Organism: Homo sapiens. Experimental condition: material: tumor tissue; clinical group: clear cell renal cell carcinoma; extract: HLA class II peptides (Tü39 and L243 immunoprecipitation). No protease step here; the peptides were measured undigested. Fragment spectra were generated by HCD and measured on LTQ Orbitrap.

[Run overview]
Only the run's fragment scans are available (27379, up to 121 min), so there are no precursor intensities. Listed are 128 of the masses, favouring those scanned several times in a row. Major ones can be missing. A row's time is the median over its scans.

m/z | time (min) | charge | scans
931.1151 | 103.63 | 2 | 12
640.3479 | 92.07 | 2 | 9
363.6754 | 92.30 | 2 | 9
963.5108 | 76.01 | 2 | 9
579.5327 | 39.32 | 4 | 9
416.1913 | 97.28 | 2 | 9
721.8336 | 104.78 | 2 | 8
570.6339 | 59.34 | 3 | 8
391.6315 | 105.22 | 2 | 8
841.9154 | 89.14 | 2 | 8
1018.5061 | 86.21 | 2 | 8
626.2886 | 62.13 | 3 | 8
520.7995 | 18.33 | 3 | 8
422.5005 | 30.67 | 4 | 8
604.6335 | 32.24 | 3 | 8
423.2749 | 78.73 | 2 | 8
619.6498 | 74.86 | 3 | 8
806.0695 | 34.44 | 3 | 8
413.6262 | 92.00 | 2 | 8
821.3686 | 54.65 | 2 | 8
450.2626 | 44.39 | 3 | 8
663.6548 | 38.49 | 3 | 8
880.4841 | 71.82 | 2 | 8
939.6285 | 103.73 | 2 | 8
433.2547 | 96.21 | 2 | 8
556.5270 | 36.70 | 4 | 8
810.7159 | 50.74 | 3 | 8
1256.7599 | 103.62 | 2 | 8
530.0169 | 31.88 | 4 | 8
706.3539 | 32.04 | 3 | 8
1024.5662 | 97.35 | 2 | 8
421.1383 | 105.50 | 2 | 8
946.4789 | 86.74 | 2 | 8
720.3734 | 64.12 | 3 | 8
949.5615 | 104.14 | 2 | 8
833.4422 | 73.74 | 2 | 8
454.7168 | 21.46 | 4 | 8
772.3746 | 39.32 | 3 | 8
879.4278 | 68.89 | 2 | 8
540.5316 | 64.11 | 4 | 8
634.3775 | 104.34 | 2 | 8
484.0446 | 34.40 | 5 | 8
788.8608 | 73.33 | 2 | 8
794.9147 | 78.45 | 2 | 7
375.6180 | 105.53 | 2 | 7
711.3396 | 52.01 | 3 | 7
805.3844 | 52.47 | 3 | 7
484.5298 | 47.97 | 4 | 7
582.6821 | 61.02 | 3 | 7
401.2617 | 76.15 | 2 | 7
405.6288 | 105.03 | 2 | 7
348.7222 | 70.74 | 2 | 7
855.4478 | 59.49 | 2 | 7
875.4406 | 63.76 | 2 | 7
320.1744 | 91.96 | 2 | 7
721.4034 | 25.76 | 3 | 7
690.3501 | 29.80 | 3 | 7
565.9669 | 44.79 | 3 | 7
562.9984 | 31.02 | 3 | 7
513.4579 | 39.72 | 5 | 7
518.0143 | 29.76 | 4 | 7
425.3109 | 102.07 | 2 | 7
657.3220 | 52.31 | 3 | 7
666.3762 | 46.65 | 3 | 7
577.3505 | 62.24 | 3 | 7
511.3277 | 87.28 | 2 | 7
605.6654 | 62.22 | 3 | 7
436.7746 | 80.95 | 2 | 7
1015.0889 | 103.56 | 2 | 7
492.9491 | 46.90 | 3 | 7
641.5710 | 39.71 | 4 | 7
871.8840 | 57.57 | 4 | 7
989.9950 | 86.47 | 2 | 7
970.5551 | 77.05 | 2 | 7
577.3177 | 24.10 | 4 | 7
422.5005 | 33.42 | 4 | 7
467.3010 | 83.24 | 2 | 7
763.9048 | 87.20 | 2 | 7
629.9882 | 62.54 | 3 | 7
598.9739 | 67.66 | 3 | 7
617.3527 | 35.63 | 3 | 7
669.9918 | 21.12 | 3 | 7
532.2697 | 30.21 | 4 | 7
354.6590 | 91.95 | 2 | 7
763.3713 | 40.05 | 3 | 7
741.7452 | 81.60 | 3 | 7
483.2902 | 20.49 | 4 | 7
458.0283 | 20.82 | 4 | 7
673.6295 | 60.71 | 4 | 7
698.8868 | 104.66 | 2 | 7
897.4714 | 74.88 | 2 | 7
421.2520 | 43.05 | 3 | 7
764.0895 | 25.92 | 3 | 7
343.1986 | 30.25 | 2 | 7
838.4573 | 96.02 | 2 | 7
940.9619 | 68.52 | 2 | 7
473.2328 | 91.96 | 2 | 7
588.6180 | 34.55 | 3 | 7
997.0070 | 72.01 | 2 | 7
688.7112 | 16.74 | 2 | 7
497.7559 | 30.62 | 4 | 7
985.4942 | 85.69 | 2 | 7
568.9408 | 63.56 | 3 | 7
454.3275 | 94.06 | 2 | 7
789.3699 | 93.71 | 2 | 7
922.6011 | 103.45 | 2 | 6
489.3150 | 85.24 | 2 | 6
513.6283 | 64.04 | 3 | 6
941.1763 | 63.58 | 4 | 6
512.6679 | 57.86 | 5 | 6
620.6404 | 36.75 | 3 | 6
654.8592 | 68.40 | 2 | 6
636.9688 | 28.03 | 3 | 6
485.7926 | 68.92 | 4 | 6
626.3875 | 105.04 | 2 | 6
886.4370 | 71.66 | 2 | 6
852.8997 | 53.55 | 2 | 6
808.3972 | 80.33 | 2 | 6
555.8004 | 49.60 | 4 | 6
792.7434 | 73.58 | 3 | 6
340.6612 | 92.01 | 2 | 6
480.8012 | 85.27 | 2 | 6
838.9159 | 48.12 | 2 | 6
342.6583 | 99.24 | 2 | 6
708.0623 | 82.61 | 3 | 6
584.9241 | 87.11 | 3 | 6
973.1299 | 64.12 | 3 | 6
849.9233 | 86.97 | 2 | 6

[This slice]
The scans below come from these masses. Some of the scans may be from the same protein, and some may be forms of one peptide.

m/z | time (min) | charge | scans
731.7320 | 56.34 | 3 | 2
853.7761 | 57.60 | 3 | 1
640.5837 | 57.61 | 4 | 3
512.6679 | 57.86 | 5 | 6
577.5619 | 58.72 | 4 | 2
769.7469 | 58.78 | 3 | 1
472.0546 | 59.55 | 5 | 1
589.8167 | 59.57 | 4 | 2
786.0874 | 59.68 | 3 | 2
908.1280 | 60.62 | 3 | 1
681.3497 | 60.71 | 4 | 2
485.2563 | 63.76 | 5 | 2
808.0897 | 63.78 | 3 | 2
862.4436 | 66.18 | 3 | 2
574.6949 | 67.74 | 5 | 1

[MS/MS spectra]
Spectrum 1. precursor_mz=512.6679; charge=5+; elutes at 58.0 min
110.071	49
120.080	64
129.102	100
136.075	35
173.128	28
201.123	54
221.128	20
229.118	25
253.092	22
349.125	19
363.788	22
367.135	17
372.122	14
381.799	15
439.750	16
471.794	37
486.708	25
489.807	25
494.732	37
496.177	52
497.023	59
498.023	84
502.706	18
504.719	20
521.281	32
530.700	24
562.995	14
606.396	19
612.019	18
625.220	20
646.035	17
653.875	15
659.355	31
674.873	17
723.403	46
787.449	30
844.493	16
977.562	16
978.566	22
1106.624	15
Likeliest peptide: HDNEETFLKKYLYEIARRHP 0.99
Ion assignments: 110.07 -> immonium H, 120.08 -> immonium F, 136.08 -> immonium Y, 253.09 -> b2, 349.13 -> b3-H2O, 367.14 -> b3, 439.75 -> y7(2+), 496.18 -> b4, 521.28 -> y8(2+), 563.00 -> y13(3+), 612.02 -> y14(3+), 625.22 -> b5, 659.36 -> y10(2+), 723.40 -> y11(2+), 787.45 -> y12(2+)

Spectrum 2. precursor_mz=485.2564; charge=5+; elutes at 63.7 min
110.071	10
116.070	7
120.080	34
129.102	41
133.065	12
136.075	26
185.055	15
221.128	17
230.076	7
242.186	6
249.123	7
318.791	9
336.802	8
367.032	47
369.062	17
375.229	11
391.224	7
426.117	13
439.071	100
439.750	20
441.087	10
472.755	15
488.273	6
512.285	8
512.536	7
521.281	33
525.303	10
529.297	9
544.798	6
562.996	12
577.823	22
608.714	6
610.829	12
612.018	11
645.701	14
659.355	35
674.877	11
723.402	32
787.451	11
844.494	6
Against scan 1, this peptide measures about 137.06 Da lighter. Shared peaks include that scan's y7(2+), y8(2+), y10(2+), y11(2+), y12(2+), y13(3+) and y14(3+). Moved by the same mass: that scan's b3 to 230.08 (b2 here).
Likeliest peptide: DNEETFLKKYLYEIARRHP 0.99
Ion assignments: 110.07 -> immonium H, 116.07 -> y1, 120.08 -> immonium F, 136.08 -> immonium Y, 221.13 -> int TF-CO, 230.08 -> b2, 242.19 -> int LK, 249.12 -> int TF, 375.23 -> y6(2+), 439.75 -> y7(2+), 521.28 -> y8(2+), 525.30 -> y12(3+), 563.00 -> y13(3+), 577.82 -> y9(2+), 612.02 -> y14(3+), 645.70 -> y15(3+), 659.36 -> y10(2+), 723.40 -> y11(2+), 787.45 -> y12(2+)

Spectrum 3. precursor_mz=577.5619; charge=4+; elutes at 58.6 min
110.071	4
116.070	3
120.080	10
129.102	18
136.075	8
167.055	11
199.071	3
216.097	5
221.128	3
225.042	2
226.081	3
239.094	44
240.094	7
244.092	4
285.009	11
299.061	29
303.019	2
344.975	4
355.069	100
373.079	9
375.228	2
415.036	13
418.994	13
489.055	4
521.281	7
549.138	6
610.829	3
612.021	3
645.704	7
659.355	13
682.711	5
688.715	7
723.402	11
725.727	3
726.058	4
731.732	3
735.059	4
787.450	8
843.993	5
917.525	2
Relative to scan 2, the neutral mass is about 115.03 Da lighter. Recurring here: scan 2's y1, y6(2+), y8(2+), y10(2+), y11(2+), y12(2+), y14(3+) and y15(3+).
Likeliest peptide: NEETFLKKYLYEIARRHP 0.99
Ion assignments: 110.07 -> immonium H, 116.07 -> y1, 120.08 -> immonium F, 136.08 -> immonium Y, 216.10 -> a2, 226.08 -> b2-H2O, 244.09 -> b2, 375.23 -> y6(2+), 521.28 -> y8(2+), 612.02 -> y14(3+), 645.70 -> y15(3+), 659.36 -> y10(2+), 688.72 -> y16(3+), 723.40 -> y11(2+), 731.73 -> y17(3+), 787.45 -> y12(2+), 843.99 -> y13(2+), 917.53 -> y14(2+)

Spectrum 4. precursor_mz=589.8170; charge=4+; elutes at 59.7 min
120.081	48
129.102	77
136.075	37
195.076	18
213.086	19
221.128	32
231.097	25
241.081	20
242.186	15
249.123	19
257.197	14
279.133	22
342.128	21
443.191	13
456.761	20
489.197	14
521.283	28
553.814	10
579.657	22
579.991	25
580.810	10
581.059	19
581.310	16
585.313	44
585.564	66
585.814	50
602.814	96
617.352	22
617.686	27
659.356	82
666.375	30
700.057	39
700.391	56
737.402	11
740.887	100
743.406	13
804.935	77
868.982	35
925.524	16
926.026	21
Likeliest peptide: EETFLKKYLYEIARRHPY 0.99
Ion assignments: 120.08 -> immonium F, 136.08 -> immonium Y, 221.13 -> int TF-CO, 231.10 -> a2, 241.08 -> b2-H2O, 242.19 -> int LK, 249.12 -> int TF, 257.20 -> int KK, 279.13 -> y2, 342.13 -> b3-H2O, 456.76 -> y7(2+), 489.20 -> b4-H2O, 521.28 -> y8(2+), 579.66 -> y13(3+), 579.99 -> y13(3+) M+1, 585.31 -> precursor-H2O(4+), 585.56 -> precursor-NH3(4+), 585.81 -> precursor-NH3(4+) M+1, 602.81 -> y9(2+), 617.35 -> y14(3+), 617.69 -> y14(3+) M+1, 659.36 -> y10(2+), 666.38 -> y15(3+), 700.06 -> y16(3+), 700.39 -> y16(3+) M+1, 740.89 -> y11(2+), 804.94 -> y12(2+), 868.98 -> y13(2+), 925.52 -> y14(2+), 926.03 -> y14(2+) M+1

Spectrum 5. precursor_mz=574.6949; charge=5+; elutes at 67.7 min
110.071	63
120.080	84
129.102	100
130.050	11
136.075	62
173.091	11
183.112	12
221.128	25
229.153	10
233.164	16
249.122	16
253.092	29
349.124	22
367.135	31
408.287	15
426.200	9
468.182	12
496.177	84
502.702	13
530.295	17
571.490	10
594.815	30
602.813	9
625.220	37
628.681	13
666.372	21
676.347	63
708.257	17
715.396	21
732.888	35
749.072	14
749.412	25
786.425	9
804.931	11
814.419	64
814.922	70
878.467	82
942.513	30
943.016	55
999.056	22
Compared with scan 1, this peptide measures about 310.13 Da heavier. Recurring here: scan 1's b2, b3, b4 and b5. Moved by the same mass, divided by the ion's charge: that scan's y7(2+) to 594.82 (y9(2+) here), y8(2+) to 676.35 (y10(2+) here), y10(2+) to 814.42 (y12(2+) here), y11(2+) to 878.47 (y13(2+) here), y12(2+) to 942.51 (y14(2+) here).
Likeliest peptide: HDNEETFLKKYLYEIARRHPYF 0.99
Ion assignments: 110.07 -> immonium H, 120.08 -> immonium F, 136.08 -> immonium Y, 221.13 -> int TF-CO, 249.12 -> int TF, 253.09 -> b2, 349.12 -> b3-H2O, 367.14 -> b3, 426.20 -> y3, 468.18 -> a4, 496.18 -> b4, 530.30 -> y8(2+), 594.82 -> y9(2+), 625.22 -> b5, 628.68 -> y14(3+), 666.37 -> y15(3+), 676.35 -> y10(2+), 708.26 -> b6-H2O, 715.40 -> y16(3+), 732.89 -> y11(2+), 749.07 -> y17(3+), 749.41 -> y17(3+) M+1, 814.42 -> y12(2+), 814.92 -> y12(2+) M+1, 878.47 -> y13(2+), 942.51 -> y14(2+), 943.02 -> y14(2+) M+1, 999.06 -> y15(2+)

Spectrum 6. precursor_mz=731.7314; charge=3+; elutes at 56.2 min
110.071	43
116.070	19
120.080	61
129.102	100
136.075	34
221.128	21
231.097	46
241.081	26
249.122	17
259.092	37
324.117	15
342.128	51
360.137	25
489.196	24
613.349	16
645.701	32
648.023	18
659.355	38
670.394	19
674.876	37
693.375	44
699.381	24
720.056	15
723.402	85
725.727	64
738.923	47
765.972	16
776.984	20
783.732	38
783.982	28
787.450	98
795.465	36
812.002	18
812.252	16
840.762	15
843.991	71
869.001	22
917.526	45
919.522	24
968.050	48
Against scan 3, this peptide measures about 114.05 Da lighter. Recurring here: scan 3's y1, y10(2+), y11(2+), y12(2+), y13(2+), y14(2+) and y15(3+).
Likeliest peptide: EETFLKKYLYEIARRHP 0.90
Ion assignments: 110.07 -> immonium H, 116.07 -> y1, 120.08 -> immonium F, 136.08 -> immonium Y, 221.13 -> int TF-CO, 231.10 -> a2, 241.08 -> b2-H2O, 249.12 -> int TF, 259.09 -> b2, 342.13 -> b3-H2O, 360.14 -> b3, 489.20 -> b4-H2O, 645.70 -> y15(3+), 659.36 -> y10(2+), 723.40 -> y11(2+), 725.73 -> precursor-H2O(3+), 787.45 -> y12(2+), 843.99 -> y13(2+), 917.53 -> y14(2+), 968.05 -> y15(2+)

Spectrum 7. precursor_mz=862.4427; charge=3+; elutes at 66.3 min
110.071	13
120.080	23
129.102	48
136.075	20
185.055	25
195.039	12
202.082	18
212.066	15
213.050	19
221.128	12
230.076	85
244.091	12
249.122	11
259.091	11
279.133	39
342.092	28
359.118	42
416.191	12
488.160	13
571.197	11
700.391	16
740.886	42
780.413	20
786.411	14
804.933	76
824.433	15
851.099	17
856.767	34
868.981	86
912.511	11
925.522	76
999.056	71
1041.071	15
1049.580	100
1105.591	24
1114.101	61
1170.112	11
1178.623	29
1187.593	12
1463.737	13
Compared with scan 2, the neutral mass is about 163.06 Da heavier. The peaks in common include scan 2's b2. Moved by the same mass, divided by the ion's charge: that scan's y1 to 279.13 (y2 here), y10(2+) to 740.89 (y11(2+) here), y11(2+) to 804.93 (y12(2+) here), y12(2+) to 868.98 (y13(2+) here).
Likeliest peptide: DNEETFLKKYLYEIARRHPY 0.99
Ion assignments: 110.07 -> immonium H, 120.08 -> immonium F, 136.08 -> immonium Y, 202.08 -> a2, 212.07 -> b2-H2O, 213.05 -> b2-NH3, 221.13 -> int TF-CO, 230.08 -> b2, 244.09 -> int NE, 249.12 -> int TF, 259.09 -> int EE, 279.13 -> y2, 342.09 -> b3-NH3, 359.12 -> b3, 416.19 -> y3, 488.16 -> b4, 571.20 -> b5-H2O, 740.89 -> y11(2+), 804.93 -> y12(2+), 856.77 -> precursor-NH3(3+), 868.98 -> y13(2+), 912.51 -> y7, 925.52 -> y14(2+), 999.06 -> y15(2+), 1041.07 -> y16-NH3(2+), 1049.58 -> y16(2+), 1105.59 -> y17-NH3(2+), 1114.10 -> y17(2+), 1170.11 -> y18-NH3(2+), 1178.62 -> y18(2+), 1187.59 -> y9-NH3, 1463.74 -> y11-NH3

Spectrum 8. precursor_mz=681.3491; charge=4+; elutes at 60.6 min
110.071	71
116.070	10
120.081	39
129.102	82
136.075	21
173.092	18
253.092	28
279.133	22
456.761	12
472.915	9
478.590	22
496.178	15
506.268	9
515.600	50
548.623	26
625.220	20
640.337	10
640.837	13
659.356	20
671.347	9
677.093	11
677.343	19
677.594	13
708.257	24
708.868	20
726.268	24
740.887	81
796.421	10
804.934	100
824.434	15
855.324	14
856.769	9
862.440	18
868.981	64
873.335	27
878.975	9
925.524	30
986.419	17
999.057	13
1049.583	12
Relative to scan 7, this peptide measures about 137.06 Da heavier. Shared peaks include that scan's y2, y11(2+), y12(2+), y13(2+), y14(2+), y15(2+) and y16(2+). Shifted by that mass: that scan's b3 to 496.18 (b4 here), b4 to 625.22 (b5 here).
Likeliest peptide: HDNEETFLKKYLYEIARRHPY 0.99
Ion assignments: 110.07 -> immonium H, 120.08 -> immonium F, 136.08 -> immonium Y, 253.09 -> b2, 279.13 -> y2, 456.76 -> y7(2+), 496.18 -> b4, 625.22 -> b5, 659.36 -> y10(2+), 677.09 -> precursor-NH3(4+), 677.34 -> precursor-NH3(4+) M+1, 677.59 -> precursor-NH3(4+) M+2, 708.26 -> b6-H2O, 726.27 -> b6, 740.89 -> y11(2+), 796.42 -> y12-NH3(2+), 804.93 -> y12(2+), 855.32 -> b7-H2O, 862.44 -> y20(3+), 868.98 -> y13(2+), 873.34 -> b7, 925.52 -> y14(2+), 986.42 -> b8, 999.06 -> y15(2+), 1049.58 -> y16(2+)

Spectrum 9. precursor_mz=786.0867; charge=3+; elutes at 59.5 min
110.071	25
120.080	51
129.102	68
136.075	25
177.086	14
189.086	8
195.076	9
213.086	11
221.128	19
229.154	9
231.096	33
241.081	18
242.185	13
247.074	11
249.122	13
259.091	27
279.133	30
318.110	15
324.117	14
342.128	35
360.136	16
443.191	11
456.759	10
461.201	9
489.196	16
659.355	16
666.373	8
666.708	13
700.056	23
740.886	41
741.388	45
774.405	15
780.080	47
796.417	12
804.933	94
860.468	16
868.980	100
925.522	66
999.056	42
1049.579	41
The same neutral mass as scan 4, in a different charge state and at about the same time. The peaks in common include scan 4's y7(2+), y10(2+), y11(2+), y12(2+), y13(2+), y14(2+), y15(3+) and y16(3+).
Likeliest peptide: EETFLKKYLYEIARRHPY 0.99
Ion assignments: 110.07 -> immonium H, 120.08 -> immonium F, 136.08 -> immonium Y, 221.13 -> int TF-CO, 231.10 -> a2, 241.08 -> b2-H2O, 242.19 -> int LK, 249.12 -> int TF, 259.09 -> b2, 279.13 -> y2, 342.13 -> b3-H2O, 360.14 -> b3, 456.76 -> y7(2+), 489.20 -> b4-H2O, 659.36 -> y10(2+), 666.37 -> y15(3+), 666.71 -> y15(3+) M+1, 700.06 -> y16(3+), 740.89 -> y11(2+), 741.39 -> y11(2+) M+1, 780.08 -> precursor-H2O(3+), 796.42 -> y12-NH3(2+), 804.93 -> y12(2+), 860.47 -> y13-NH3(2+), 868.98 -> y13(2+), 925.52 -> y14(2+), 999.06 -> y15(2+), 1049.58 -> y16(2+)

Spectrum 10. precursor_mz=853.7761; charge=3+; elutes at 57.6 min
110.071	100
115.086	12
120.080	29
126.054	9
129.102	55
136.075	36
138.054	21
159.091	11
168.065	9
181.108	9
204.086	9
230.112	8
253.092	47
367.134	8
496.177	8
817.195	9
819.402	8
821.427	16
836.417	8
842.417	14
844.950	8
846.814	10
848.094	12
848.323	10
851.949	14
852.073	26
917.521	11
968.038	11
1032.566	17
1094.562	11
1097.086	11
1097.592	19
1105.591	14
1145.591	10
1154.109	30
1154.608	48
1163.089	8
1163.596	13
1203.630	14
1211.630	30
The same neutral mass as scan 1, at another charge and at about the same time. Shared peaks include scan 1's b2, b3 and b4.
Likeliest peptide: HDNEETFLKKYLYEIARRHP 0.90
Ion assignments: 110.07 -> immonium H, 120.08 -> immonium F, 136.08 -> immonium Y, 253.09 -> b2, 367.13 -> b3, 496.18 -> b4, 848.09 -> precursor-NH3(3+), 917.52 -> y14(2+), 968.04 -> y15(2+), 1032.57 -> y16(2+), 1097.09 -> y17(2+), 1097.59 -> y17(2+) M+1, 1145.59 -> b18-NH3(2+), 1154.11 -> b18(2+), 1154.61 -> b18(2+) M+1, 1211.63 -> y19(2+)

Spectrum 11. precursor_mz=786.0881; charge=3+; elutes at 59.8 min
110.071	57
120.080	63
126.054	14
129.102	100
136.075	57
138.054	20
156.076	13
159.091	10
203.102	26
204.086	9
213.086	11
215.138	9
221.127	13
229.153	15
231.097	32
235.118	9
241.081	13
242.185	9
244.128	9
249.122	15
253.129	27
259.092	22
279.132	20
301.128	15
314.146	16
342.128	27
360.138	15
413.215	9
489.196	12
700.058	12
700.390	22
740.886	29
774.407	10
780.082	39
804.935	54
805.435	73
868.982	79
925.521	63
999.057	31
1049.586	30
The same neutral mass as scan 4, at another charge and at about the same time. Shared peaks include that scan's y2, y11(2+), y12(2+), y13(2+), y14(2+) and y16(3+).
Likeliest peptide: EETFLKKYLYEIARRHPY 0.90
Ion assignments: 110.07 -> immonium H, 120.08 -> immonium F, 136.08 -> immonium Y, 221.13 -> int TF-CO, 231.10 -> a2, 235.12 -> int HP, 241.08 -> b2-H2O, 242.19 -> int LK, 249.12 -> int TF, 259.09 -> b2, 279.13 -> y2, 342.13 -> b3-H2O, 360.14 -> b3, 489.20 -> b4-H2O, 700.06 -> y16(3+), 700.39 -> y16(3+) M+1, 740.89 -> y11(2+), 780.08 -> precursor-H2O(3+), 804.94 -> y12(2+), 805.44 -> y12(2+) M+1, 868.98 -> y13(2+), 925.52 -> y14(2+), 999.06 -> y15(2+), 1049.59 -> y16(2+)

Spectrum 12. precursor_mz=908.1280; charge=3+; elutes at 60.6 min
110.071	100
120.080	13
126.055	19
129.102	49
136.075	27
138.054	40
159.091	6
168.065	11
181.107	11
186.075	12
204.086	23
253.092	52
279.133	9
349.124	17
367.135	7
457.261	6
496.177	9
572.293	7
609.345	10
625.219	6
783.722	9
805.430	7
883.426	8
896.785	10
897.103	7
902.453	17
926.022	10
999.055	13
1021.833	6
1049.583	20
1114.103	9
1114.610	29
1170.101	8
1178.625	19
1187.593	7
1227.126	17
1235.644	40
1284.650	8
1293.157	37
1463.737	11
The same neutral mass as scan 8, in a different charge state and at about the same time. Shared peaks include that scan's b2, b4, b5, y2, y15(2+) and y16(2+).
Likeliest peptide: HDNEETFLKKYLYEIARRHPY 0.90
Ion assignments: 110.07 -> immonium H, 120.08 -> immonium F, 136.08 -> immonium Y, 253.09 -> b2, 279.13 -> y2, 349.12 -> b3-H2O, 367.14 -> b3, 496.18 -> b4, 572.29 -> y4, 625.22 -> b5, 902.45 -> precursor-NH3(3+), 999.06 -> y15(2+), 1049.58 -> y16(2+), 1114.10 -> y17(2+), 1170.10 -> y18-NH3(2+), 1178.63 -> y18(2+), 1187.59 -> y9-NH3, 1227.13 -> y19-NH3(2+), 1235.64 -> y19(2+), 1284.65 -> y20-NH3(2+), 1293.16 -> y20(2+), 1463.74 -> y11-NH3

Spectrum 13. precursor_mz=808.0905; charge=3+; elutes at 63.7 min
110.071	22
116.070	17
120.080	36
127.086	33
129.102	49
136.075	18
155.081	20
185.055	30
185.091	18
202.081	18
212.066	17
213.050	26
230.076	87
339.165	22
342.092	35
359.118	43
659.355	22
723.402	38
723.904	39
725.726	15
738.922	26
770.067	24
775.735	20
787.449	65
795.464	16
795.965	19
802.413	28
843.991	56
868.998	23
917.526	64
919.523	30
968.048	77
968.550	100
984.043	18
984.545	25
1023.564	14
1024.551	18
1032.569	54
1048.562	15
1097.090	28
Same neutral mass as scan 2, in a different charge state and at about the same time. Shared peaks include that scan's b2, y1, y10(2+), y11(2+) and y12(2+).
Likeliest peptide: DNEETFLKKYLYEIARRHP 0.99
Ion assignments: 110.07 -> immonium H, 116.07 -> y1, 120.08 -> immonium F, 136.08 -> immonium Y, 202.08 -> a2, 212.07 -> b2-H2O, 213.05 -> b2-NH3, 230.08 -> b2, 342.09 -> b3-NH3, 359.12 -> b3, 659.36 -> y10(2+), 723.40 -> y11(2+), 723.90 -> y11(2+) M+1, 787.45 -> y12(2+), 802.41 -> precursor-NH3(3+), 843.99 -> y13(2+), 917.53 -> y14(2+), 968.05 -> y15(2+), 968.55 -> y15(2+) M+1, 1032.57 -> y16(2+), 1097.09 -> y17(2+)

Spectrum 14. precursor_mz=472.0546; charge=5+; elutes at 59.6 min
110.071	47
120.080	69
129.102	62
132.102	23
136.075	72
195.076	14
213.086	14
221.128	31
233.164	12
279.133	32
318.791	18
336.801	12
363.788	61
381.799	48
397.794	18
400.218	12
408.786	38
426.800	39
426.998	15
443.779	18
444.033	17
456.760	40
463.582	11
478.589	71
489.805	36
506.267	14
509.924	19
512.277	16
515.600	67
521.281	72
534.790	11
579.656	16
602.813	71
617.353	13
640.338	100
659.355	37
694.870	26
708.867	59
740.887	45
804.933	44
Same neutral mass as scan 9, in a different charge state and at about the same time. The peaks in common include that scan's y2, y7(2+), y10(2+), y11(2+) and y12(2+).
Likeliest peptide: EETFLKKYLYEIARRHPY 0.99
Ion assignments: 110.07 -> immonium H, 120.08 -> immonium F, 136.08 -> immonium Y, 279.13 -> y2, 400.22 -> y6(2+), 456.76 -> y7(2+), 512.28 -> y8-H2O(2+), 521.28 -> y8(2+), 579.66 -> y13(3+), 602.81 -> y9(2+), 617.35 -> y14(3+), 659.36 -> y10(2+), 740.89 -> y11(2+), 804.93 -> y12(2+)

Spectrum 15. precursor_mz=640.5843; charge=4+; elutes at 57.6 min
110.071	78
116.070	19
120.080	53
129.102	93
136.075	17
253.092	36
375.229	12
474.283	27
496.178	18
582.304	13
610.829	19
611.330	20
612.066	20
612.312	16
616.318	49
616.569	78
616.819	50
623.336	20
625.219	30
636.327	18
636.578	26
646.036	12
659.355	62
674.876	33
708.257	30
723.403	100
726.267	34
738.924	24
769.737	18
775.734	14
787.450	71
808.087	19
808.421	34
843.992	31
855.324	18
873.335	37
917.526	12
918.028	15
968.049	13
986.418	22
Same neutral mass as scan 10, in a different charge state and at about the same time. The peaks in common include that scan's b2, b4, y14(2+) and y15(2+).
Likeliest peptide: HDNEETFLKKYLYEIARRHP 0.99
Ion assignments: 110.07 -> immonium H, 116.07 -> y1, 120.08 -> immonium F, 136.08 -> immonium Y, 253.09 -> b2, 375.23 -> y6(2+), 496.18 -> b4, 625.22 -> b5, 636.33 -> precursor-NH3(4+), 636.58 -> precursor-NH3(4+) M+1, 659.36 -> y10(2+), 708.26 -> b6-H2O, 723.40 -> y11(2+), 726.27 -> b6, 769.74 -> b18(3+), 787.45 -> y12(2+), 808.09 -> y19(3+), 808.42 -> y19(3+) M+1, 843.99 -> y13(2+), 855.32 -> b7-H2O, 873.34 -> b7, 917.53 -> y14(2+), 918.03 -> y14(2+) M+1, 968.05 -> y15(2+), 986.42 -> b8

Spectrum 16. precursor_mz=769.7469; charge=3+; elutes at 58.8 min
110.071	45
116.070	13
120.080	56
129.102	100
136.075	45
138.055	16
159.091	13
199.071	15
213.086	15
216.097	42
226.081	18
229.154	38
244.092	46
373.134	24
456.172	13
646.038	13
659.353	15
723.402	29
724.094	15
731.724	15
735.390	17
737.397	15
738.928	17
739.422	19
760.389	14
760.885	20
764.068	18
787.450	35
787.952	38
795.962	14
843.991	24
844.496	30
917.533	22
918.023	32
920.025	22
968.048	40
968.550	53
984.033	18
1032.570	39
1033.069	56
The same neutral mass as scan 3, in a different charge state and at about the same time. Shared peaks include scan 3's b2, y1, y10(2+), y11(2+), y12(2+), y13(2+) and y14(2+).
Likeliest peptide: NEETFLKKYLYEIARRHP 0.90
Ion assignments: 110.07 -> immonium H, 116.07 -> y1, 120.08 -> immonium F, 136.08 -> immonium Y, 216.10 -> a2, 226.08 -> b2-H2O, 244.09 -> b2, 373.13 -> b3, 456.17 -> b4-H2O, 659.35 -> y10(2+), 723.40 -> y11(2+), 764.07 -> precursor-NH3(3+), 787.45 -> y12(2+), 787.95 -> y12(2+) M+1, 843.99 -> y13(2+), 844.50 -> y13(2+) M+1, 917.53 -> y14(2+), 968.05 -> y15(2+), 968.55 -> y15(2+) M+1, 1032.57 -> y16(2+), 1033.07 -> y16(2+) M+1

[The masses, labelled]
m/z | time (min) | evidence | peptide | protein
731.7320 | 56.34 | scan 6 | EETFLKKYLYEIARRHP | ALB
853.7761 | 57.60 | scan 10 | HDNEETFLKKYLYEIARRHP | ALB
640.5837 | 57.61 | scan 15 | HDNEETFLKKYLYEIARRHP | ALB
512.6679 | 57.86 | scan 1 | HDNEETFLKKYLYEIARRHP | ALB
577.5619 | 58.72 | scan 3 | NEETFLKKYLYEIARRHP | ALB
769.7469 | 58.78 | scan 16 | NEETFLKKYLYEIARRHP | ALB
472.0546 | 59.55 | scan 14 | EETFLKKYLYEIARRHPY | ALB
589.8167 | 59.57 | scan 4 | EETFLKKYLYEIARRHPY | ALB
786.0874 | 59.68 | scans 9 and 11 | EETFLKKYLYEIARRHPY | ALB
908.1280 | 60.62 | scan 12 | HDNEETFLKKYLYEIARRHPY | ALB
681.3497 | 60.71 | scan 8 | HDNEETFLKKYLYEIARRHPY | ALB
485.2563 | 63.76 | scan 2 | DNEETFLKKYLYEIARRHP | ALB
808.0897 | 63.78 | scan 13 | DNEETFLKKYLYEIARRHP | ALB
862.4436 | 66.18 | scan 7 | DNEETFLKKYLYEIARRHPY | ALB
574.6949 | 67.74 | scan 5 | HDNEETFLKKYLYEIARRHPYF | ALB

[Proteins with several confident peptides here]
- Scans 1, 2, 3, 4, 5, 6, 7, 8, 9, 10, 11, 12, 13, 14, 15 and 16: 8 peptides of Albumin (ALB, P02768). These scans cover residues 152-173 of its 609 residues.